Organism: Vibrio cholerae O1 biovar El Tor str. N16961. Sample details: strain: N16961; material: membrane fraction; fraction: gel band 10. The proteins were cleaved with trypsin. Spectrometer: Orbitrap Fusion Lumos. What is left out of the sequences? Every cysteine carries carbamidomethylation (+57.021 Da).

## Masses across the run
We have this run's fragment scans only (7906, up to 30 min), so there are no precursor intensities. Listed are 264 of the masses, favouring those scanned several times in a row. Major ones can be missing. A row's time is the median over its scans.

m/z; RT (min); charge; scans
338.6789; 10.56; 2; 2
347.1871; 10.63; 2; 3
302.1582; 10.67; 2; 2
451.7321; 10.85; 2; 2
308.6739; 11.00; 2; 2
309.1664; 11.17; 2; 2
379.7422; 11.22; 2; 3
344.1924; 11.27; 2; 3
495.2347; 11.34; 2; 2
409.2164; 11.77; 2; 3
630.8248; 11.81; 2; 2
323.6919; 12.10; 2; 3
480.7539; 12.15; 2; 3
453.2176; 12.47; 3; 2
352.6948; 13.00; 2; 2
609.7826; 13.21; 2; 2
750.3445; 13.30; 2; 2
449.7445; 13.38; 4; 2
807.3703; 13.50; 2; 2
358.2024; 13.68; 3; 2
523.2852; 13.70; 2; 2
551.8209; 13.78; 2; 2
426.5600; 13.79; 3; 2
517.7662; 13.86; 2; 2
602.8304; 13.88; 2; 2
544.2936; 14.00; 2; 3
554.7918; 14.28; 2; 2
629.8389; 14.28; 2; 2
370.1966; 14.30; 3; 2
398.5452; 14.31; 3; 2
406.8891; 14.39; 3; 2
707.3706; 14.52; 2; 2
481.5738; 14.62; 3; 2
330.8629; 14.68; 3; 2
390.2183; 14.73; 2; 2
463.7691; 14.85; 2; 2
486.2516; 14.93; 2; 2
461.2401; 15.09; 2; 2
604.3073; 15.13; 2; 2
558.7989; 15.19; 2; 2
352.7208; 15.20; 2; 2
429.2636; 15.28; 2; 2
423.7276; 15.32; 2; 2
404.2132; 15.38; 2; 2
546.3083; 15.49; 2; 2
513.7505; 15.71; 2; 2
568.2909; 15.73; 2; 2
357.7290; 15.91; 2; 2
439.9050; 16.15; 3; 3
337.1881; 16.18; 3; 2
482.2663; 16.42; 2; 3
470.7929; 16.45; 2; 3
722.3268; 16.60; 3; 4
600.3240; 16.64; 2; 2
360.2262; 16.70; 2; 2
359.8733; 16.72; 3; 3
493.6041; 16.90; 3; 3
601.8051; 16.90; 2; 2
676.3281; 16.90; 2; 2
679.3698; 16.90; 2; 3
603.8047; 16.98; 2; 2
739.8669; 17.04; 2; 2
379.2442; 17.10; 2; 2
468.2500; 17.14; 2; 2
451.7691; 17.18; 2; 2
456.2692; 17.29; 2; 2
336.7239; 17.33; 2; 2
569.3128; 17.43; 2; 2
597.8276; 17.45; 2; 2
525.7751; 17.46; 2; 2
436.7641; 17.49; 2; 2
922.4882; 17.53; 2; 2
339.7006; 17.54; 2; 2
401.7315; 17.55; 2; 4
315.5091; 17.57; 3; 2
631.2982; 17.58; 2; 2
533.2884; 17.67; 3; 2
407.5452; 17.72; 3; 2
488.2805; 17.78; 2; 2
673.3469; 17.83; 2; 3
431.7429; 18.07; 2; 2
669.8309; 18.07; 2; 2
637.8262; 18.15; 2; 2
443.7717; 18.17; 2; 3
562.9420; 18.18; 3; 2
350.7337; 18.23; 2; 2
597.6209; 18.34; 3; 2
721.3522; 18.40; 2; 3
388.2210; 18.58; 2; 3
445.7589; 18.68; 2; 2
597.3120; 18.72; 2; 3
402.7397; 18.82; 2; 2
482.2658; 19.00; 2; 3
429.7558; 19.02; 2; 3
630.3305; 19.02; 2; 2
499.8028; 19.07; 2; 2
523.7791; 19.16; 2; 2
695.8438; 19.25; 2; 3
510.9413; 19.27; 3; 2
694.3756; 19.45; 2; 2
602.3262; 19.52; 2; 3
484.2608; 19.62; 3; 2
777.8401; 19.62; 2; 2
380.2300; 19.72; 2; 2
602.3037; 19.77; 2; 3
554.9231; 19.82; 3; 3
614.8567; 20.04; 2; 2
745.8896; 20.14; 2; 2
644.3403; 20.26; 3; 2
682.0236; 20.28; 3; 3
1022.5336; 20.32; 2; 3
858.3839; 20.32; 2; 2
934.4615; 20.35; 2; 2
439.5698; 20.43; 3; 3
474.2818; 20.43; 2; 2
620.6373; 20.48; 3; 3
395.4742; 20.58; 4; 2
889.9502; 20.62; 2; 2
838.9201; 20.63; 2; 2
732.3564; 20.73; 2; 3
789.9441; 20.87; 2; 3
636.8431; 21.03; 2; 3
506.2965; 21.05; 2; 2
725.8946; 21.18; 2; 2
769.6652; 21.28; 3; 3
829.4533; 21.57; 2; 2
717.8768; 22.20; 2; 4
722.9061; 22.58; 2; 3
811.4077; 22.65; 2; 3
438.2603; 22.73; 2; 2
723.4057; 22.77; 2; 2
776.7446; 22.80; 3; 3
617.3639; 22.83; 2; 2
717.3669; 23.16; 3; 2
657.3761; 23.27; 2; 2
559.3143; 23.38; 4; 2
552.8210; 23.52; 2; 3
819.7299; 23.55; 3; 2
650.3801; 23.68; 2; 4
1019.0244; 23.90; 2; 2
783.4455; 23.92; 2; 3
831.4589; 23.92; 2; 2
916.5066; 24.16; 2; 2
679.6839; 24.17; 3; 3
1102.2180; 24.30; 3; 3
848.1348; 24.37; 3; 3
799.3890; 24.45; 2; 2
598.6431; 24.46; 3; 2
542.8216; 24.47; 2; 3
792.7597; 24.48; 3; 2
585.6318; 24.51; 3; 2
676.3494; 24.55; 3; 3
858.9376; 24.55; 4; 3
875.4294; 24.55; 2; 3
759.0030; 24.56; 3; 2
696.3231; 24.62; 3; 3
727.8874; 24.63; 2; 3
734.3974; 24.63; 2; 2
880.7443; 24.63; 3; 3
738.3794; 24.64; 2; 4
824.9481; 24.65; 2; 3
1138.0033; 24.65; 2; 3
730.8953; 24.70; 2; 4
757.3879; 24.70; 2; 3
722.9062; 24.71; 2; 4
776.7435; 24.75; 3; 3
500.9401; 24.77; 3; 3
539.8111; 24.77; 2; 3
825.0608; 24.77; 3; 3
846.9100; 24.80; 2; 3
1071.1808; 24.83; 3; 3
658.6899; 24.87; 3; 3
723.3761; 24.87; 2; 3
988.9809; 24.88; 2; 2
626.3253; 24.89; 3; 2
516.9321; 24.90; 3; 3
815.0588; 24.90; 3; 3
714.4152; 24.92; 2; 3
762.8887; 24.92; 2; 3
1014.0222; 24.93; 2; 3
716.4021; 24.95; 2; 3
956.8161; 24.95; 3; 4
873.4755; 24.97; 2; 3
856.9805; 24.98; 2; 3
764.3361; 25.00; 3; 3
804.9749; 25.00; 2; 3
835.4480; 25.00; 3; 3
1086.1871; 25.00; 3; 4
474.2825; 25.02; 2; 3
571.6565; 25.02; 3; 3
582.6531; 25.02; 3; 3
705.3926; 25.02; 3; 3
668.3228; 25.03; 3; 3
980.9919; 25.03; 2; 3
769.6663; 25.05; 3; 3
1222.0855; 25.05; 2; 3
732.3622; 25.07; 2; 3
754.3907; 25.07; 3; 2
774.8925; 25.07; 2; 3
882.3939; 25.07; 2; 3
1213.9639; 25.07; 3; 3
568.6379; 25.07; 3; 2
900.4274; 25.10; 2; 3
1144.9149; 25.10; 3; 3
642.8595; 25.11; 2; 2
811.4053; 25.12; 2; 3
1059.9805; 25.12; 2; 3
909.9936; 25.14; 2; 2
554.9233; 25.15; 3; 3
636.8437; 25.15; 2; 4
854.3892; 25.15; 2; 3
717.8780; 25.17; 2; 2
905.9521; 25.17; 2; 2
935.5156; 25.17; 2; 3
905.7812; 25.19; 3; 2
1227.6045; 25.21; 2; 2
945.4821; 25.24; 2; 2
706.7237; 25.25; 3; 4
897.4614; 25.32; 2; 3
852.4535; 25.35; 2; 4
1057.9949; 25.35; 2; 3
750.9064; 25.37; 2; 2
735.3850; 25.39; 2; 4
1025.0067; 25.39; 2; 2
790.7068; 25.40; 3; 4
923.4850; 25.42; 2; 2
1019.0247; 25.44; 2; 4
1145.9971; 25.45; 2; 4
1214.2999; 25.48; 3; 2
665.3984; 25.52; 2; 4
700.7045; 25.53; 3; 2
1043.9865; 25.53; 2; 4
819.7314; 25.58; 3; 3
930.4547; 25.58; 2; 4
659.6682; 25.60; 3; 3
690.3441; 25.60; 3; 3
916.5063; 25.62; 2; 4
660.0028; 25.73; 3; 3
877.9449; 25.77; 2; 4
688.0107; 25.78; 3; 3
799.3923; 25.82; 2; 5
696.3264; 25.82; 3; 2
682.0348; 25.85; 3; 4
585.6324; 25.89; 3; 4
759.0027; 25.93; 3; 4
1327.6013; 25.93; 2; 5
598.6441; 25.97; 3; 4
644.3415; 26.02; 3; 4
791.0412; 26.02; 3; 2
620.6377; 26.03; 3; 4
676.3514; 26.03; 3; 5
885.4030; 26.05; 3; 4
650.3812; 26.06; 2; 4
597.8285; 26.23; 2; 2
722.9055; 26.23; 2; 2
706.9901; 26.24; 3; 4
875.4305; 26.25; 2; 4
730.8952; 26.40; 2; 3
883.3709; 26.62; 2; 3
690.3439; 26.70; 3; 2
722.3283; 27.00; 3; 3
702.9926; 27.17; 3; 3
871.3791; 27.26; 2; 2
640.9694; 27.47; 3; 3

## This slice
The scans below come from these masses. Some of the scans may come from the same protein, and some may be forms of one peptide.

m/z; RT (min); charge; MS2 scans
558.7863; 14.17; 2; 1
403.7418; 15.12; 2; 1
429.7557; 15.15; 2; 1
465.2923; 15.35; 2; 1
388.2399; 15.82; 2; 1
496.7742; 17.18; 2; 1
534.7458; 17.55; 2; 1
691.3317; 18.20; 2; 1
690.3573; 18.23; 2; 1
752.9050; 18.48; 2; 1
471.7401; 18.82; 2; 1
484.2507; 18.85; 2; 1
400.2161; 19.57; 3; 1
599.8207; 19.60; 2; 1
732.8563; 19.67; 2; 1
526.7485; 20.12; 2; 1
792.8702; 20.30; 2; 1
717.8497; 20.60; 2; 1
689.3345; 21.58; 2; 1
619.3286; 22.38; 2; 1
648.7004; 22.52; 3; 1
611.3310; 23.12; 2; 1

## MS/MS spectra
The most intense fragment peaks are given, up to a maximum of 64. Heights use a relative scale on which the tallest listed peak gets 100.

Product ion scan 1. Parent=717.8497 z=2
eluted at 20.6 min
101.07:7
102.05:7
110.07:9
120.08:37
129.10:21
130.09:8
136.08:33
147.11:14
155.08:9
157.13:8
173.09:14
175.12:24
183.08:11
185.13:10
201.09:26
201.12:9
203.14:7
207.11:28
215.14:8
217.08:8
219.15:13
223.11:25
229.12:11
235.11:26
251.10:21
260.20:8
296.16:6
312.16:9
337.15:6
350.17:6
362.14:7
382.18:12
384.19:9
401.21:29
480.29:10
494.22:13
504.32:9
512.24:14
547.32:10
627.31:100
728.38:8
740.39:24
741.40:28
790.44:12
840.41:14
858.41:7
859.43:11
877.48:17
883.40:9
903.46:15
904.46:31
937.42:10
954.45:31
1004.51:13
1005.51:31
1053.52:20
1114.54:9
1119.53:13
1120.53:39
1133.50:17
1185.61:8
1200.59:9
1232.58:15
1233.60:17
Identified fragments: 147.11 -> y1 +K, 260.20 -> y2 +L, 480.29 -> y4 +GY, 840.41 -> y8, 954.45 -> y9 +N, 1053.52 -> y10 +V, 1200.59 -> y11 +F, 235.11 -> b2 +AY, 382.18 -> b3 +F, 129.10 -> y1-H2O, 130.09 -> y1-NH3, 207.11 -> a2, 120.08 -> imm. F, 136.08 -> imm. Y
Candidates, best first:
1. AYFVNGSTDGYLK [99%]

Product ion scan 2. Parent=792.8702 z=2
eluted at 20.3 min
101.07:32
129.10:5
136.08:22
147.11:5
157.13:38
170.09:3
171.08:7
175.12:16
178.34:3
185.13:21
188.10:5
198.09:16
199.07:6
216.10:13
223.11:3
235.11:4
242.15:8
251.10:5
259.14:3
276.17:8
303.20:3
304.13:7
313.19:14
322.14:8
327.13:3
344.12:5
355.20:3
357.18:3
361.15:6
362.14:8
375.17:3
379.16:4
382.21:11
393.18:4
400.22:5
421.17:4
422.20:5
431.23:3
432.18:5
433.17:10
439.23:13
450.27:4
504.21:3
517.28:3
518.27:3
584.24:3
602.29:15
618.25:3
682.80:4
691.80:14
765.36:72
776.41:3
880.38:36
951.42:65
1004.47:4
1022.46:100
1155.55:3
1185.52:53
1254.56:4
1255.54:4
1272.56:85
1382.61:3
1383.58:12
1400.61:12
Identified fragments: 175.12 -> y1 +R, 276.17 -> y2 +T, 439.23 -> y3 +Y, 602.29 -> y4 +Y, 765.36 -> y5 +Y, 880.38 -> y6 +D, 951.42 -> y7 +A, 1022.46 -> y8 +A, 1185.52 -> y9 +Y, 1272.56 -> y10 +S, 1400.61 -> y11 +Q, 185.13 -> b2 +AL, 313.19 -> b3 +Q, 400.22 -> b4 +S, 259.14 -> y2-NH3, 422.20 -> y3-NH3, 432.18 -> y6-NH3++, 1382.61 -> y11-H2O, 1383.58 -> y11-NH3, 691.80 -> y11-H2O++, 382.21 -> b4-H2O, 157.13 -> a2, 188.10 -> QS-CO internal, 198.09 -> QS-H2O internal, 216.10 -> QS internal, 223.11 -> SY-CO internal, 235.11 -> YA internal, 242.15 -> LQ internal, 251.10 -> SY internal, 304.13 -> SYA-H2O internal, 322.14 -> SYA internal, 327.13 -> YY internal, 361.15 -> QSY-H2O internal, 379.16 -> QSY internal, 393.18 -> SYAA internal, 421.17 -> YAAD internal, 101.07 -> imm. Q, 136.08 -> imm. Y
Candidates, best first:
1. ALQSYAADYYYTR [99%]

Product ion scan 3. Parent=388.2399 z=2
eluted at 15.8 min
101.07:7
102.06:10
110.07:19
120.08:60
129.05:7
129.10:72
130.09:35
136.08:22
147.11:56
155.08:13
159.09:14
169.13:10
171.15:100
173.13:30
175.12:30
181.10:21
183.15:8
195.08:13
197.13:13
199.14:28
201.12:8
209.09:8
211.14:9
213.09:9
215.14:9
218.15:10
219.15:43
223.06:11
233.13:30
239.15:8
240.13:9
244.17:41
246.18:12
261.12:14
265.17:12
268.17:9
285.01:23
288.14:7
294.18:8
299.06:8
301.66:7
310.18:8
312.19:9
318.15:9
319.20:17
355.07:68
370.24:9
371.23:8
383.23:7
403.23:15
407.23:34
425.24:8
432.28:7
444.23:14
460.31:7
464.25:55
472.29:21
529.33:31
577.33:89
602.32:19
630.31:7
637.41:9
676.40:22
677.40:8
Identified fragments: 147.11 -> y1 +K, 310.18 -> y2 +Y, 407.23 -> y3 +P, 464.25 -> y4 +G, 577.33 -> y5 +L, 676.40 -> y6 +V, 199.14 -> b2 +VV, 129.10 -> y1-H2O, 130.09 -> y1-NH3, 171.15 -> a2, 268.17 -> LGP internal, 318.15 -> GPY internal, 136.08 -> imm. Y
Candidates, best first:
1. VVLGPYK [99%]

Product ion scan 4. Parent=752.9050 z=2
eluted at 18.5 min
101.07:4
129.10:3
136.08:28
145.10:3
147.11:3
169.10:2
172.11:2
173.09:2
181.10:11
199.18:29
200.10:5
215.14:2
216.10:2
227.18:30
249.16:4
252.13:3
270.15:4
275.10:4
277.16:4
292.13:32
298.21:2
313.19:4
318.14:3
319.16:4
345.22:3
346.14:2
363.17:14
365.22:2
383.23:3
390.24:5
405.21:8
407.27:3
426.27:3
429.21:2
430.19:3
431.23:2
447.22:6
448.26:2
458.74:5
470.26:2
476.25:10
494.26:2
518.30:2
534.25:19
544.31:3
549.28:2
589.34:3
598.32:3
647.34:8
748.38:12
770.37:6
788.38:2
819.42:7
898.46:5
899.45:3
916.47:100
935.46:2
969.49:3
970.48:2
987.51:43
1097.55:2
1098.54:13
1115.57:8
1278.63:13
Identified fragments: 147.11 -> y1 +K, 319.16 -> y3 +GD, 447.22 -> y4 +Q, 534.25 -> y5 +S, 647.34 -> y6 +L, 748.38 -> y7 +T, 819.42 -> y8 +A, 916.47 -> y9 +P, 458.74 -> y9++, 987.51 -> y10 +A, 494.26 -> y10++, 1115.57 -> y11 +Q, 1278.63 -> y12 +Y, 227.18 -> b2 +IL, 390.24 -> b3 +Y, 518.30 -> b4 +Q, 589.34 -> b5 +A, 129.10 -> y1-H2O, 429.21 -> y4-H2O, 430.19 -> y4-NH3, 898.46 -> y9-H2O, 899.45 -> y9-NH3, 969.49 -> y10-H2O, 970.48 -> y10-NH3, 1097.55 -> y11-H2O, 1098.54 -> y11-NH3, 549.28 -> y11-H2O++, 199.18 -> a2, 145.10 -> AT-CO internal, 169.10 -> AP internal, 172.11 -> QA-CO internal, 173.09 -> AT internal, 200.10 -> QA internal, 215.14 -> TL internal, 216.10 -> SQ internal, 249.16 -> LY-CO internal, 252.13 -> PAT-H2O internal, 270.15 -> PAT internal, 277.16 -> LY internal, 292.13 -> YQ internal, 363.17 -> YQA internal, 383.23 -> PATL internal, 405.21 -> LYQ internal, 470.26 -> PATLS internal, 476.25 -> LYQA internal, 598.32 -> PATLSQ internal, 101.07 -> imm. Q, 136.08 -> imm. Y
Candidates, best first:
1. ILYQAPATLSQGDK [99%]

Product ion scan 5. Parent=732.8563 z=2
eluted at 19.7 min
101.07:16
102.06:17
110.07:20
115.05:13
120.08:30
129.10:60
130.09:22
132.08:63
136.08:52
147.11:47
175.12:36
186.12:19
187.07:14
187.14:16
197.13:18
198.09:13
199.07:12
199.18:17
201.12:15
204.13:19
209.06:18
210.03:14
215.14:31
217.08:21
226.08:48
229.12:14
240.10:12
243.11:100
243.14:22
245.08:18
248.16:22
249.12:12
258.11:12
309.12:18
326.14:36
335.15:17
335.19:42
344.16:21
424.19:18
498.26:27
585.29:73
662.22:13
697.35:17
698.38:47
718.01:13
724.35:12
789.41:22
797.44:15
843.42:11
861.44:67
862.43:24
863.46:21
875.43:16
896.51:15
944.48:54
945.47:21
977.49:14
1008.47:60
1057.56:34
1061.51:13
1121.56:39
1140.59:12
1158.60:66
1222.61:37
Identified fragments: 147.11 -> y1 +K, 248.16 -> y2 +T, 335.19 -> y3 +S, 498.26 -> y4 +Y, 585.29 -> y5 +S, 698.38 -> y6 +L, 861.44 -> y7 +Y, 1008.47 -> y8 +M(ox), 1121.56 -> y9 +L, 1222.61 -> y10 +T, 243.11 -> b2 +NQ, 344.16 -> b3 +T, 129.10 -> y1-H2O, 130.09 -> y1-NH3, 843.42 -> y7-H2O, 944.48 -> y8-CH4SO, 1057.56 -> y9-CH4SO, 1158.60 -> y10-CH4SO, 226.08 -> b2-NH3, 326.14 -> b3-H2O, 187.14 -> TL-CO internal, 197.13 -> TL-H2O internal, 201.12 -> LS internal, 215.14 -> TL internal, 101.07 -> imm. Q, 136.08 -> imm. Y
Candidates, best first:
1. NQTLM(ox)YLSYSTK [99%]

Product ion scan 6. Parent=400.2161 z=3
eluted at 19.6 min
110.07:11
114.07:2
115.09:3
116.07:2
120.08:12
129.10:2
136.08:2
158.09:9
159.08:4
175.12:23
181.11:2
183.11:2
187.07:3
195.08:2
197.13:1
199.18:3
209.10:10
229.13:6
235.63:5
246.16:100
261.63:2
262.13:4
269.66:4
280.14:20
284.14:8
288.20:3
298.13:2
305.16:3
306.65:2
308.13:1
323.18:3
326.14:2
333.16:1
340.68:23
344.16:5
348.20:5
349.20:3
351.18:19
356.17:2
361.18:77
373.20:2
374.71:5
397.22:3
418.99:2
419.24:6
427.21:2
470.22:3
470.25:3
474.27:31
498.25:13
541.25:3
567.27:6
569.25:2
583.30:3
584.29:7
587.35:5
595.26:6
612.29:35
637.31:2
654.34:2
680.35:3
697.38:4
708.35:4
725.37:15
Identified fragments: 175.12 -> y1 +R, 246.16 -> y2 +A, 361.18 -> y3 +D, 474.27 -> y4 +L, 587.35 -> y5 +L, 280.14 -> b3 +AAH, 351.18 -> b4 +A, 498.25 -> b5 +F, 612.29 -> b6 +N, 306.65 -> b6++, 725.37 -> b7 +L, 158.09 -> y1-NH3, 229.13 -> y2-NH3, 344.16 -> y3-NH3, 262.13 -> b3-H2O, 595.26 -> b6-NH3, 298.13 -> b6-NH3++, 708.35 -> b7-NH3, 115.09 -> a2, 323.18 -> a4, 470.25 -> a5, 584.29 -> a6, 697.38 -> a7, 159.08 -> DA-CO internal, 181.11 -> AH-CO internal, 187.07 -> DA internal, 209.10 -> AH internal, 333.16 -> AFN internal, 356.17 -> HAF internal, 427.21 -> AHAF internal, 470.22 -> HAFN internal, 110.07 -> imm. H, 120.08 -> imm. F
Candidates, best first:
1. AAHAFNLLDAR [99%]

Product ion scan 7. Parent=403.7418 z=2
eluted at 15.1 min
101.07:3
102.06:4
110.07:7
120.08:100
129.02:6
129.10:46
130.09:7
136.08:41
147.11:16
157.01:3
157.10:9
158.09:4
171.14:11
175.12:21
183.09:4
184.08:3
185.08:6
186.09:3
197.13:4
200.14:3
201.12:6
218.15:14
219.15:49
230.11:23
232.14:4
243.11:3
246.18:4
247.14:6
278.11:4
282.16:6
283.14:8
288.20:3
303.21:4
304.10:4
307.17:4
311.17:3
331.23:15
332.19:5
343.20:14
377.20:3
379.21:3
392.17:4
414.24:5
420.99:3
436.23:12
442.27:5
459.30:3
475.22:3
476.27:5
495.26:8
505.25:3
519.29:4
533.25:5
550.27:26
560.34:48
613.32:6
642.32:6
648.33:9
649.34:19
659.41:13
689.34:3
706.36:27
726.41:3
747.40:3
Identified fragments: 147.11 -> y1 +K, 218.15 -> y2 +A, 331.23 -> y3 +L, 459.30 -> y4 +Q, 560.34 -> y5 +T, 659.41 -> y6 +V, 247.14 -> b2 +FV, 129.10 -> y1-H2O, 130.09 -> y1-NH3, 200.14 -> y2-H2O, 201.12 -> y2-NH3, 442.27 -> y4-NH3, 219.15 -> a2, 343.20 -> TQL internal, 414.24 -> TQLA internal, 101.07 -> imm. Q, 120.08 -> imm. F
Candidates, best first:
1. FVTQLAK [99%]

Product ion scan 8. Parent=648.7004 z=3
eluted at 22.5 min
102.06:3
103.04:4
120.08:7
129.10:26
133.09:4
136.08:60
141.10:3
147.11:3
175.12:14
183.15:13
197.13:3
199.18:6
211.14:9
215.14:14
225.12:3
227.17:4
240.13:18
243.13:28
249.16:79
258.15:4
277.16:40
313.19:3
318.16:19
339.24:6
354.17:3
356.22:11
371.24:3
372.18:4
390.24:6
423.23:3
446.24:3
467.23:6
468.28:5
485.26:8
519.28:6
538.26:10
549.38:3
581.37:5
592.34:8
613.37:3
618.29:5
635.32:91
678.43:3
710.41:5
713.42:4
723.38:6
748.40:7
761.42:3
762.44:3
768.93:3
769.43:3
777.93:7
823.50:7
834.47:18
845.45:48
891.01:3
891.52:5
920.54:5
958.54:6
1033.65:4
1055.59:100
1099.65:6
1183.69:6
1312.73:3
Identified fragments: 175.12 -> y1 +R, 467.23 -> y3 +YE, 538.26 -> y4 +A, 635.32 -> y5 +P, 318.16 -> y5++, 748.40 -> y6 +L, 845.45 -> y7 +P, 423.23 -> y7++, 958.54 -> y8 +L, 1055.59 -> y9 +P, 1183.69 -> y10 +K, 592.34 -> y10++, 1312.73 -> y11 +E, 713.42 -> y12++ +L, 777.93 -> y13++ +E, 834.47 -> y14++ +L, 891.01 -> y15++ +L, 277.16 -> b2 +YL, 390.24 -> b3 +L, 519.28 -> b4 +E, 761.42 -> b6 +LE, 1099.65 -> b9 +KPL, 618.29 -> y5-NH3, 768.93 -> y13-H2O++, 769.43 -> y13-NH3++, 249.16 -> a2, 183.15 -> PL-CO internal, 199.18 -> LL-CO internal, 211.14 -> PL internal, 215.14 -> LE-CO internal, 225.12 -> LE-H2O internal, 227.17 -> LL internal, 240.13 -> EK-H2O internal, 243.13 -> LE internal, 258.15 -> EK internal, 339.24 -> KPL internal, 354.17 -> ELE-H2O internal, 356.22 -> LLE internal, 372.18 -> ELE internal, 468.28 -> LEKP internal, 485.26 -> LELE internal, 102.06 -> imm. E, 136.08 -> imm. Y, 891.52 -> y15++ iso1
Candidates, best first:
1. YLLELEKPLPLPAYER [99%]

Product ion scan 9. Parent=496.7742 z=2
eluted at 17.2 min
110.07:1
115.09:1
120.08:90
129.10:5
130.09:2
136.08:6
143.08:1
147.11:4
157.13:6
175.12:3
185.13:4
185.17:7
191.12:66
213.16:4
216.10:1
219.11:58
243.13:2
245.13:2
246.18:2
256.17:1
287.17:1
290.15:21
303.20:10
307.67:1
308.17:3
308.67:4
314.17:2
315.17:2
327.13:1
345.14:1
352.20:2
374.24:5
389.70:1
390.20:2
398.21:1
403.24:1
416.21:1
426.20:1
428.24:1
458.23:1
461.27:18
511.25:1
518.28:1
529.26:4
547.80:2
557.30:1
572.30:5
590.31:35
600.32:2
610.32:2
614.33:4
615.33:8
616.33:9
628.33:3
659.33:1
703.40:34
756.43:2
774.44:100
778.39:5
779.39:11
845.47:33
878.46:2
Identified fragments: 147.11 -> y1 +K, 246.18 -> y2 +V, 303.20 -> y3 +G, 374.24 -> y4 +A, 461.27 -> y5 +S, 590.31 -> y6 +E, 703.40 -> y7 +L, 352.20 -> y7++, 774.44 -> y8 +A, 845.47 -> y9 +A, 219.11 -> b2 +FA, 290.15 -> b3 +A, 403.24 -> b4 +L, 129.10 -> y1-H2O, 130.09 -> y1-NH3, 572.30 -> y6-H2O, 756.43 -> y8-H2O, 191.12 -> a2, 115.09 -> AA-CO internal, 143.08 -> AA internal, 157.13 -> AL-CO internal, 185.13 -> AL internal, 216.10 -> SAG internal, 243.13 -> LE internal, 256.17 -> AAL internal, 314.17 -> ALE internal, 315.17 -> SAGV internal, 345.14 -> ESAG internal, 120.08 -> imm. F
Candidates, best first:
1. FAALESAGVK [99%]

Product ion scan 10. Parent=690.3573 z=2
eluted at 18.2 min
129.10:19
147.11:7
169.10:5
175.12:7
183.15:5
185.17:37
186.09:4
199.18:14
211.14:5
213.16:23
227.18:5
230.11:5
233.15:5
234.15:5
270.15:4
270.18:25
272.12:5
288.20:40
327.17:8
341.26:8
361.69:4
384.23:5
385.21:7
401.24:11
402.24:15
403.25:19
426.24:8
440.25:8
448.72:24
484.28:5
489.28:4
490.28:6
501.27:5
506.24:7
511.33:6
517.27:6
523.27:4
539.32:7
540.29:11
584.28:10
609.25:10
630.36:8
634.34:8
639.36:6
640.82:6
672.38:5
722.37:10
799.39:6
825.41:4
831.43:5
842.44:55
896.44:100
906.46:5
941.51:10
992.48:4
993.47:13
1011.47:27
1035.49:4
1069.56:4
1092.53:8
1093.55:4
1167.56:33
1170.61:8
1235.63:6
Identified fragments: 175.12 -> y1 +R, 288.20 -> y2 +I, 540.29 -> y4 +HD, 639.36 -> y5 +V, 799.39 -> y6 +C, 896.44 -> y7 +P, 448.72 -> y7++, 1011.47 -> y8 +D, 506.24 -> y8++, 1167.56 -> y10 +GV, 584.28 -> y10++, 640.82 -> y11++ +L, 213.16 -> b2 +VL, 270.18 -> b3 +G, 484.28 -> b5 +VD, 1092.53 -> b10, 185.17 -> a2, 272.12 -> GVD internal, 385.21 -> LGVD internal, 609.25 -> PCVHD internal
Candidates, best first:
1. VLGVDPCVHDIR [99%]
Further peaks fit a co-eluting peptide: LPTQVPDIGQANK (2+, m/z 690.88): 147.11 -> y1, 211.14 -> b2, 440.25 -> b4, 517.27 -> y5, 539.32 -> b5, 630.36 -> y6, 842.44 -> y8, 941.51 -> y9, 1069.56 -> y10, 1170.61 -> y11

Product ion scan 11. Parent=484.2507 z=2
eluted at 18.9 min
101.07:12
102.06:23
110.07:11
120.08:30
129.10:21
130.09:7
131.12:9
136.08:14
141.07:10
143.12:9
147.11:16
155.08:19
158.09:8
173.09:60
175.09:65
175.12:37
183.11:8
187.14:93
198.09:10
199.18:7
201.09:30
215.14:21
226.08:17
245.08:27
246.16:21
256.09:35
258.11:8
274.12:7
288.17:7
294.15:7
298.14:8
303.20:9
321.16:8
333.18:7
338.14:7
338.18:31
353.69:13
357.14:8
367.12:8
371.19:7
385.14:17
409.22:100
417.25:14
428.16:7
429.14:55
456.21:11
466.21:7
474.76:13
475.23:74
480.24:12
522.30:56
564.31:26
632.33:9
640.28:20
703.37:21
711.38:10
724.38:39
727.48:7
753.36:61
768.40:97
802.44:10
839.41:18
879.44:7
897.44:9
Identified fragments: 147.11 -> y1 +K, 333.18 -> y3 +AD, 480.24 -> y4 +F, 640.28 -> y5 +C, 753.36 -> y6 +I, 215.14 -> b2 +TI, 129.10 -> y1-H2O, 130.09 -> y1-NH3, 187.14 -> a2, 120.08 -> imm. F
Candidates, best first:
1. TIICFADK [99%]
Further peaks fit a co-eluting peptide: AEGFFNGVK (2+, m/z 484.75): 201.09 -> b2, 258.11 -> b3, 303.20 -> y3, 417.25 -> y4, 564.31 -> y5, 711.38 -> y6, 768.40 -> y7, 897.44 -> y8

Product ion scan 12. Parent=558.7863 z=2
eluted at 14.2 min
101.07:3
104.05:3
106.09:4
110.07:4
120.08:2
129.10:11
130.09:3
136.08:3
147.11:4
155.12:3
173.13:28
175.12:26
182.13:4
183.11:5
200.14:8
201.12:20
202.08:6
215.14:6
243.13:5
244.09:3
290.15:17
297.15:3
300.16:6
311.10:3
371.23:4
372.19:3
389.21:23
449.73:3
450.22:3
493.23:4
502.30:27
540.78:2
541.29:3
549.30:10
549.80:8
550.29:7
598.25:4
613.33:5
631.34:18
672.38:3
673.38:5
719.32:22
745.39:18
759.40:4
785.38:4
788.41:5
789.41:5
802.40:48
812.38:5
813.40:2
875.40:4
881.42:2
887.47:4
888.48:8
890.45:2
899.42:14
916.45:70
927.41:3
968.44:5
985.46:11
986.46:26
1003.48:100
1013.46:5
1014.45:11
Identified fragments: 175.12 -> y1 +R, 290.15 -> y2 +D, 389.21 -> y3 +V, 502.30 -> y4 +L, 631.34 -> y5 +E, 745.39 -> y6 +N, 802.40 -> y7 +G, 916.45 -> y8 +N, 1003.48 -> y9 +S, 201.12 -> b2 +IS, 372.19 -> b4 +NG, 613.33 -> y5-H2O, 785.38 -> y7-NH3, 899.42 -> y8-NH3, 449.73 -> y8-H2O++, 985.46 -> y9-H2O, 986.46 -> y9-NH3, 493.23 -> y9-H2O++, 183.11 -> b2-H2O, 297.15 -> b3-H2O, 598.25 -> b6-NH3, 173.13 -> a2, 202.08 -> SN internal, 215.14 -> EL-CO internal, 243.13 -> EL internal, 244.09 -> NE internal
Candidates, best first:
1. ISNGNELVDR [99%]

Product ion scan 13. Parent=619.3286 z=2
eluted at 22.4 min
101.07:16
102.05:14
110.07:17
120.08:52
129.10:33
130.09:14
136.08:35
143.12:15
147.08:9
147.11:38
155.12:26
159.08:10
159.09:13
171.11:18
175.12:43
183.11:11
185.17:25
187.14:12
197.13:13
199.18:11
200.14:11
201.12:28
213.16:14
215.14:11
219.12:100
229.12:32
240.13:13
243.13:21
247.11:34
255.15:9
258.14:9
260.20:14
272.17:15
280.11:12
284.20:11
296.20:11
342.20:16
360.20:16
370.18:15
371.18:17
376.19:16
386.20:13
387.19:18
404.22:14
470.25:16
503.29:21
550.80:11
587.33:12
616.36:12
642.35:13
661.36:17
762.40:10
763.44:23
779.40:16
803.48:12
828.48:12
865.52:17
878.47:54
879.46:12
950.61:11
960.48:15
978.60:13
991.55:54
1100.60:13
Identified fragments: 147.11 -> y1 +K, 404.22 -> y3 +QE, 503.29 -> y4 +V, 616.36 -> y5 +L, 763.44 -> y6 +F, 878.47 -> y7 +D, 991.55 -> y8 +L, 247.11 -> b2 +M(ox)V, 360.20 -> b3 +L, 129.10 -> y1-H2O, 130.09 -> y1-NH3, 258.14 -> y2-H2O, 386.20 -> y3-H2O, 387.19 -> y3-NH3, 183.11 -> b2-CH4SO, 296.20 -> b3-CH4SO, 219.12 -> a2, 587.33 -> parent-CH4SO++, 376.19 -> LDF internal, 101.07 -> imm. Q, 102.05 -> imm. E, 120.08 -> imm. F
Candidates, best first:
1. M(ox)VLDFLVQEK [99%]

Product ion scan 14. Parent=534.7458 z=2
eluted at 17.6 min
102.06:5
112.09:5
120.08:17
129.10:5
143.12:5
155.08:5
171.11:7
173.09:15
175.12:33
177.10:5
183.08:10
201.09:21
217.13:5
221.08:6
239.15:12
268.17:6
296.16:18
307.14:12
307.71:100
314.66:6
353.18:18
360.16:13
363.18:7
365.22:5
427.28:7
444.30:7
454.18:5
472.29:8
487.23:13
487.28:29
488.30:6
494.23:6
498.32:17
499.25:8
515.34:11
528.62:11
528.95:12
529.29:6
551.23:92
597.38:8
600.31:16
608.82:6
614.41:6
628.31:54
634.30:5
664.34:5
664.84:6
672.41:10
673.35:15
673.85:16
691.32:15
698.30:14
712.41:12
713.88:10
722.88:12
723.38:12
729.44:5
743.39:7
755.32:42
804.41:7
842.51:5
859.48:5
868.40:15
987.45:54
Identified fragments: 307.14 -> y2 +CK, 454.18 -> y3 +M(ox), 551.23 -> y4 +P, 698.30 -> y5 +F, 755.32 -> y6 +G, 868.40 -> y7 +L, 201.09 -> b2 +EA, 129.10 -> y1-H2O, 634.30 -> y5-CH4SO, 691.32 -> y6-CH4SO, 804.41 -> y7-CH4SO, 183.08 -> b2-H2O, 296.16 -> b3-H2O, 353.18 -> b4-H2O, 102.06 -> a1, 173.09 -> a2, 120.08 -> imm. F
Candidates, best first:
1. EALGFPM(ox)CK [99%]
Further peaks fit a co-eluting peptide: VRENEPFDVALRR (3+, m/z 534.29): 175.12 -> y1, 444.30 -> y3, 515.34 -> y4, 614.41 -> y5, 628.31 -> b5, 729.44 -> y6, 987.45 -> b8

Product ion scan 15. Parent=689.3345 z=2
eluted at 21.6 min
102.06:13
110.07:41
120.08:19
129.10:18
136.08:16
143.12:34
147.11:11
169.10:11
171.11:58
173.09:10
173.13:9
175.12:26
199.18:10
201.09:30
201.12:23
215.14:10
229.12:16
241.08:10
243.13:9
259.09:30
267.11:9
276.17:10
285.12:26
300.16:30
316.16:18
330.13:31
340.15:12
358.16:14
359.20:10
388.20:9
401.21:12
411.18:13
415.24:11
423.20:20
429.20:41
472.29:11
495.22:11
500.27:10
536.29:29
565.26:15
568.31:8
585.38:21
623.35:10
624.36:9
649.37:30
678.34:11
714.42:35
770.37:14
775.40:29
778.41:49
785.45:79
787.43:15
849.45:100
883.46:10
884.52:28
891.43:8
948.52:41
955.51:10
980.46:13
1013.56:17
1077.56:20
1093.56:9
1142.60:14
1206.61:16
Identified fragments: 285.12 -> y2 +HE, 568.31 -> y5 +LGL, 770.37 -> y7 +SD, 883.46 -> y8 +L, 229.12 -> b2 +DL, 358.16 -> b3 +E, 495.22 -> b4 +H, 980.46 -> b9, 1093.56 -> b10 +L, 267.11 -> y2-H2O, 340.15 -> b3-H2O, 201.12 -> a2, 102.06 -> imm. E, 110.07 -> imm. H
Candidates, best first:
1. DLEHLSDLGLHE [99%]

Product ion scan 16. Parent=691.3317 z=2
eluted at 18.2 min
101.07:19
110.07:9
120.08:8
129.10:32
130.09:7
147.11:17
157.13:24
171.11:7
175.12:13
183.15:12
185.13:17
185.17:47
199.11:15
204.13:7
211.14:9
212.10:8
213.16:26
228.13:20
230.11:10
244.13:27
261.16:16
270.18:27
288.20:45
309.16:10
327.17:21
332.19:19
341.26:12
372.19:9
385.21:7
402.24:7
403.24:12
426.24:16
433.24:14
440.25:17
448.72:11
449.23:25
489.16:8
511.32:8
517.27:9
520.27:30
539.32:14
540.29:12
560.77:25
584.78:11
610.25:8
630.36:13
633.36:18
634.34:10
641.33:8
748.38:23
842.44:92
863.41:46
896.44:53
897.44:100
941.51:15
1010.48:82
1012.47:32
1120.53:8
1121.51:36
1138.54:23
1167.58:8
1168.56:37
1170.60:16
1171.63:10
Identified fragments: 147.11 -> y1 +K, 332.19 -> y3 +GQ, 433.24 -> y4 +T, 520.27 -> y5 +S, 633.36 -> y6 +L, 748.38 -> y7 +D, 863.41 -> y8 +D, 1010.48 -> y9 +F, 1138.54 -> y10 +Q, 244.13 -> b3 +SGV, 372.19 -> b4 +Q, 129.10 -> y1-H2O, 130.09 -> y1-NH3, 1120.53 -> y10-H2O, 1121.51 -> y10-NH3, 560.77 -> y10-H2O++, 101.07 -> imm. Q, 120.08 -> imm. F
Candidates, best first:
1. SGVQFDDLSTGQK [99%]
Further peaks fit a co-eluting peptide: LPTQVPDIGQANK (2+, m/z 690.88): 211.14 -> b2, 261.16 -> y2, 440.25 -> b4, 517.27 -> y5, 539.32 -> b5, 630.36 -> y6, 842.44 -> y8, 941.51 -> y9

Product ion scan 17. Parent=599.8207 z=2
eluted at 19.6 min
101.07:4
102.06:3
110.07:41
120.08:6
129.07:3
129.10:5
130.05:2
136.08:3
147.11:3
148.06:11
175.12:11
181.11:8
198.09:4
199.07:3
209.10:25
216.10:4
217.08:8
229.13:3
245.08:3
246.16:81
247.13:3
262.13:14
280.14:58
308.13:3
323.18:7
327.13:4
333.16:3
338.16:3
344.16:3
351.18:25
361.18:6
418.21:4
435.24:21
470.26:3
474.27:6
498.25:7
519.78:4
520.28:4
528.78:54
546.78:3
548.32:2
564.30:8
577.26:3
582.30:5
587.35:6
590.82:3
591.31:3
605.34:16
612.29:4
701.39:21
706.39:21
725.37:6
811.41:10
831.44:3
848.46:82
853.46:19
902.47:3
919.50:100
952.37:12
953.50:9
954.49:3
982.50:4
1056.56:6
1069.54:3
Same neutral mass as scan 6, in a different charge state and at about the same time. Recurring here: that scan's b5, b6, b7, y1, y2, y3, y4 and y5.
Identified fragments: 175.12 -> y1 +R, 246.16 -> y2 +A, 361.18 -> y3 +D, 474.27 -> y4 +L, 587.35 -> y5 +L, 701.39 -> y6 +N, 848.46 -> y7 +F, 919.50 -> y8 +A, 1056.56 -> y9 +H, 528.78 -> y9++, 564.30 -> y10++ +A, 280.14 -> b3 +AAH, 351.18 -> b4 +A, 498.25 -> b5 +F, 612.29 -> b6 +N, 725.37 -> b7 +L, 229.13 -> y2-NH3, 344.16 -> y3-NH3, 831.44 -> y7-NH3, 902.47 -> y8-NH3, 519.78 -> y9-H2O++, 520.28 -> y9-NH3++, 262.13 -> b3-H2O, 323.18 -> a4, 590.82 -> parent-H2O++, 591.31 -> parent-NH3++, 181.11 -> AH-CO internal, 209.10 -> AH internal, 110.07 -> imm. H, 120.08 -> imm. F
Candidates, best first:
1. AAHAFNLLDAR [99%]
Further peaks fit a co-eluting peptide: GASEFTGIPYR (2+, m/z 599.30): 129.07 -> b2, 216.10 -> b3, 435.24 -> y3, 548.32 -> y4, 605.34 -> y5, 706.39 -> y6, 853.46 -> y7, 982.50 -> y8, 1069.54 -> y9

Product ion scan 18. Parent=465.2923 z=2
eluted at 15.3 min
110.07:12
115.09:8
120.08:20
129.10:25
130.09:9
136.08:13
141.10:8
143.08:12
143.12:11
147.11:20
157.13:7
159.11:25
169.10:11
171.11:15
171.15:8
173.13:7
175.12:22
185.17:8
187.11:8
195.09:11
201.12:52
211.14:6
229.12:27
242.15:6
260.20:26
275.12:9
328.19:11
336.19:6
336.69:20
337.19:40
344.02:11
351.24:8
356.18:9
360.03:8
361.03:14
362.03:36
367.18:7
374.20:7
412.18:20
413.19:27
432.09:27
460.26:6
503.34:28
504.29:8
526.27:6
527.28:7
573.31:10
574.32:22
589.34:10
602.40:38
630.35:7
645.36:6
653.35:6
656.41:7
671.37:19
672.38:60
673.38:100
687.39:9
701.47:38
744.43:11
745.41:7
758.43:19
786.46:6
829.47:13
Identified fragments: 175.12 -> y1 +R, 503.34 -> y4 +SIK, 602.40 -> y5 +V, 701.47 -> y6 +V, 351.24 -> y6++, 229.12 -> b2 +DI, 328.19 -> b3 +V, 201.12 -> a2
Candidates, best first:
1. DIVVSIKR [95%]

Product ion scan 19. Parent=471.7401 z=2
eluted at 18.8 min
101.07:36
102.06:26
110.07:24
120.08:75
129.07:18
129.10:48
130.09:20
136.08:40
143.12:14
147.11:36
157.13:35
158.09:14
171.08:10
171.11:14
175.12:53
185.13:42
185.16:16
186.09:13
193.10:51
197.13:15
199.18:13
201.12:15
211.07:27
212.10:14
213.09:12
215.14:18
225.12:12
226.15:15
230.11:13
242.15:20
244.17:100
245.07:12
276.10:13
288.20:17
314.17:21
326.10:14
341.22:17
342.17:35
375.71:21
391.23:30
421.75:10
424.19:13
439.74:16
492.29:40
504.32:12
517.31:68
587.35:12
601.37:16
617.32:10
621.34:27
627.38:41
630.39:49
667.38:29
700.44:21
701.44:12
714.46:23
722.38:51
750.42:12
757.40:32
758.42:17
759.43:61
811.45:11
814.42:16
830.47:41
Identified fragments: 147.11 -> y1 +K, 244.17 -> y2 +P, 391.23 -> y3 +F, 504.32 -> y4 +L, 667.38 -> y5 +Y, 814.42 -> y6 +M(ox), 129.07 -> b2 +GA, 276.10 -> b3 +M(ox), 129.10 -> y1-H2O, 130.09 -> y1-NH3, 226.15 -> y2-H2O, 750.42 -> y6-CH4SO, 212.10 -> b3-CH4SO, 101.07 -> a2, 439.74 -> parent-CH4SO++, 120.08 -> imm. F, 136.08 -> imm. Y
Candidates, best first:
1. GAM(ox)YLFPK [99%]

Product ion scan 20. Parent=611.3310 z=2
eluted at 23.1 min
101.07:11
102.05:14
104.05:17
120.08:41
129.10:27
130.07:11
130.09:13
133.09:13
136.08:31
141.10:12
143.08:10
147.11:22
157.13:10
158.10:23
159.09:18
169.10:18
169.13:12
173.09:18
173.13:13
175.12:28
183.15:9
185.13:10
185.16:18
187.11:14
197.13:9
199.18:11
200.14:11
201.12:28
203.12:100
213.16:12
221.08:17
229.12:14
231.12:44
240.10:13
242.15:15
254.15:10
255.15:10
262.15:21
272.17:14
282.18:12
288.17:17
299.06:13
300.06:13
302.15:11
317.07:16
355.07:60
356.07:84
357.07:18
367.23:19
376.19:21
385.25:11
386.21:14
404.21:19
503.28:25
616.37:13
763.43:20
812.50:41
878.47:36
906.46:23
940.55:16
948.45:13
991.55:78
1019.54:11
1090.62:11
Against scan 13, the neutral mass is about 16.00 Da lighter. The peaks in common include that scan's y1, y3, y4, y5, y6, y7 and y8. Moved by the same mass: scan 13's b2 to 231.12.
Identified fragments: 147.11 -> y1 +K, 404.21 -> y3 +QE, 503.28 -> y4 +V, 616.37 -> y5 +L, 763.43 -> y6 +F, 878.47 -> y7 +D, 991.55 -> y8 +L, 1090.62 -> y9 +V, 231.12 -> b2 +MV, 129.10 -> y1-H2O, 130.09 -> y1-NH3, 386.21 -> y3-H2O, 203.12 -> a2, 376.19 -> LDF internal, 101.07 -> imm. Q, 102.05 -> imm. E, 104.05 -> imm. M, 120.08 -> imm. F
Candidates, best first:
1. MVLDFLVQEK [99%]

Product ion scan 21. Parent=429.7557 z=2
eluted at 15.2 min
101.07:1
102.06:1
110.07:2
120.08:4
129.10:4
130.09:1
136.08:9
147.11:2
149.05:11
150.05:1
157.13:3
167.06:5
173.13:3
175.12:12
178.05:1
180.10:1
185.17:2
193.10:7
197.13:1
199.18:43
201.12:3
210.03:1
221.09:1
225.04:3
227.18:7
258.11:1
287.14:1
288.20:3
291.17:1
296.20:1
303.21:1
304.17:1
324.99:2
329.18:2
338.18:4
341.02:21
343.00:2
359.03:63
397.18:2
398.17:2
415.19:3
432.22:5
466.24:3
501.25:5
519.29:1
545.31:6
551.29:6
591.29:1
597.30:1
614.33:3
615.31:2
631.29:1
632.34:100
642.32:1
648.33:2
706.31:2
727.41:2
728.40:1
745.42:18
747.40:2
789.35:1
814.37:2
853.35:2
Identified fragments: 175.12 -> y1 +R, 304.17 -> y2 +E, 432.22 -> y3 +Q, 545.31 -> y4 +I, 632.34 -> y5 +S, 745.42 -> y6 +I, 227.18 -> b2 +II, 287.14 -> y2-NH3, 415.19 -> y3-NH3, 614.33 -> y5-H2O, 615.31 -> y5-NH3, 727.41 -> y6-H2O, 728.40 -> y6-NH3, 296.20 -> b3-H2O, 199.18 -> a2, 173.13 -> IS-CO internal, 201.12 -> IS internal, 258.11 -> QE internal, 329.18 -> SIQ internal, 101.07 -> imm. Q, 102.06 -> imm. E
Candidates, best first:
1. IISIQER [99%]
Further peaks fit a co-eluting peptide: GYVLM(ox)DYHSGK (3+, m/z 429.20): 147.11 -> y1, 221.09 -> b2, 291.17 -> y3, 591.29 -> y5, 706.31 -> y6, 853.35 -> y7

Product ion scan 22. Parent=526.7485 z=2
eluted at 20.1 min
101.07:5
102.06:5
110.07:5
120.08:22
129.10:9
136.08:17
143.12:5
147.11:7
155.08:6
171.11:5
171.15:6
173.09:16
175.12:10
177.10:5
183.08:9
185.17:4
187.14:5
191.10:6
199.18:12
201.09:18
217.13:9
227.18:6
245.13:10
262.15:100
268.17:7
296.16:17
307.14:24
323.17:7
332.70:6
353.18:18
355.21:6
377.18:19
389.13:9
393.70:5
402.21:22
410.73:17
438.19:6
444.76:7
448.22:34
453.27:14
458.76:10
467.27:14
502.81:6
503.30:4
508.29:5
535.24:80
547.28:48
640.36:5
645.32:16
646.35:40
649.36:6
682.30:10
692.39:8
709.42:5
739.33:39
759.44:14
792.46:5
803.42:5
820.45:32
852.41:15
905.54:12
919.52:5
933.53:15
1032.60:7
Compared with scan 14, the neutral mass is about 15.99 Da lighter. Recurring here: that scan's b2 and y2. Moved by the same mass: scan 14's y3 to 438.19, y4 to 535.24, y5 to 682.30, y6 to 739.33, y7 to 852.41.
Identified fragments: 147.11 -> y1 +K, 307.14 -> y2 +C, 438.19 -> y3 +M, 535.24 -> y4 +P, 682.30 -> y5 +F, 739.33 -> y6 +G, 852.41 -> y7 +L, 201.09 -> b2 +EA, 129.10 -> y1-H2O, 183.08 -> b2-H2O, 296.16 -> b3-H2O, 353.18 -> b4-H2O, 102.06 -> a1, 173.09 -> a2, 389.13 -> PMC internal, 120.08 -> imm. F
Candidates, best first:
1. EALGFPMCK [99%]
Further peaks fit a co-eluting peptide: KRPFYQIVVADSR (3+, m/z 526.96): 175.12 -> y1, 262.15 -> y2, 377.18 -> y3, 448.22 -> y4, 547.28 -> y5, 646.35 -> y6, 692.39 -> b5, 759.44 -> y7, 820.45 -> b6, 933.53 -> b7, 1032.60 -> b8

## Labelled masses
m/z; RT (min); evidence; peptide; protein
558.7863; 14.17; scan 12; ISNGNELVDR; Methyl-accepting chemotaxis protein (Q9KVP3)
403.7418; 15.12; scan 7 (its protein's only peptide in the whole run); FVTQLAK; VC_2345 (rests on one peptide)
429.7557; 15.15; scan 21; IISIQER; PilZ domain-containing protein (Q9KU32)
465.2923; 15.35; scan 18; DIVVSIKR; Methyl-accepting chemotaxis protein (Q9KVP3)
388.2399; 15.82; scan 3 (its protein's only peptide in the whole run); VVLGPYK; Cell division protein FtsN, putative (Q9KNQ5) (rests on one peptide)
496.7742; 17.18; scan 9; FAALESAGVK; sucD
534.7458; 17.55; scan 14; EALGFPM(ox)CK; glyQ
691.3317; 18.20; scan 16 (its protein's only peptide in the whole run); SGVQFDDLSTGQK; Endonuclease GajA/Old nuclease/RecF-like AAA domain-containing protein (Q9KLL5) (rests on one peptide)
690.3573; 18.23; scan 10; VLGVDPCVHDIR; glyQ
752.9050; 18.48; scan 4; ILYQAPATLSQGDK; PilZ domain-containing protein (Q9KU32)
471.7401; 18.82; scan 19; GAM(ox)YLFPK; Glutamate-pyruvate aminotransferase AlaA (Q9KQM1)
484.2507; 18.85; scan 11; TIICFADK; CheC-like protein domain-containing protein (Q9KT22)
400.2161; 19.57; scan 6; AAHAFNLLDAR; glyQ
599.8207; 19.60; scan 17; AAHAFNLLDAR; glyQ
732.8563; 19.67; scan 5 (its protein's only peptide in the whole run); NQTLM(ox)YLSYSTK; CreA protein (Q9KLE6) (rests on one peptide)
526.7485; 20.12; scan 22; EALGFPMCK; glyQ
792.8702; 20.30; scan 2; ALQSYAADYYYTR; CheC-like protein domain-containing protein (Q9KT22)
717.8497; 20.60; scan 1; AYFVNGSTDGYLK; blc
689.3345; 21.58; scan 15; DLEHLSDLGLHE; PilZ domain-containing protein (Q9KU32)
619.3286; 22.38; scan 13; M(ox)VLDFLVQEK; Glutamate-pyruvate aminotransferase AlaA (Q9KQM1)
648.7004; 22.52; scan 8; YLLELEKPLPLPAYER; glyQ
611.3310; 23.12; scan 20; MVLDFLVQEK; Glutamate-pyruvate aminotransferase AlaA (Q9KQM1)

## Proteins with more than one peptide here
- Scans 2 and 11: 2 peptides of CheC-like protein domain-containing protein (VC_1083, Q9KT22). These scans cover residues 53-65 and 173-180 of its 194 residues.
- Scans 4, 15 and 21: 3 peptides of PilZ domain-containing protein (VC_0697, Q9KU32). These scans cover residues 30-43, 92-98 and 132-143 of its 143 residues.
- Scans 6, 8, 10, 14, 17 and 22: 4 peptides of Glycine--tRNA ligase alpha subunit (glyQ, Q9KVW7). These scans cover residues 104-115, 232-247, 251-261 and 292-300 of its 305 residues.
- Scans 12 and 18: 2 peptides of Methyl-accepting chemotaxis protein (VC_0098, Q9KVP3). These scans cover residues 509-518 and 525-532 of its 659 residues.
- Scans 13, 19 and 20: 2 peptides of Glutamate-pyruvate aminotransferase AlaA (VC_1977, Q9KQM1). These scans cover residues 330-337 and 351-360 of its 404 residues.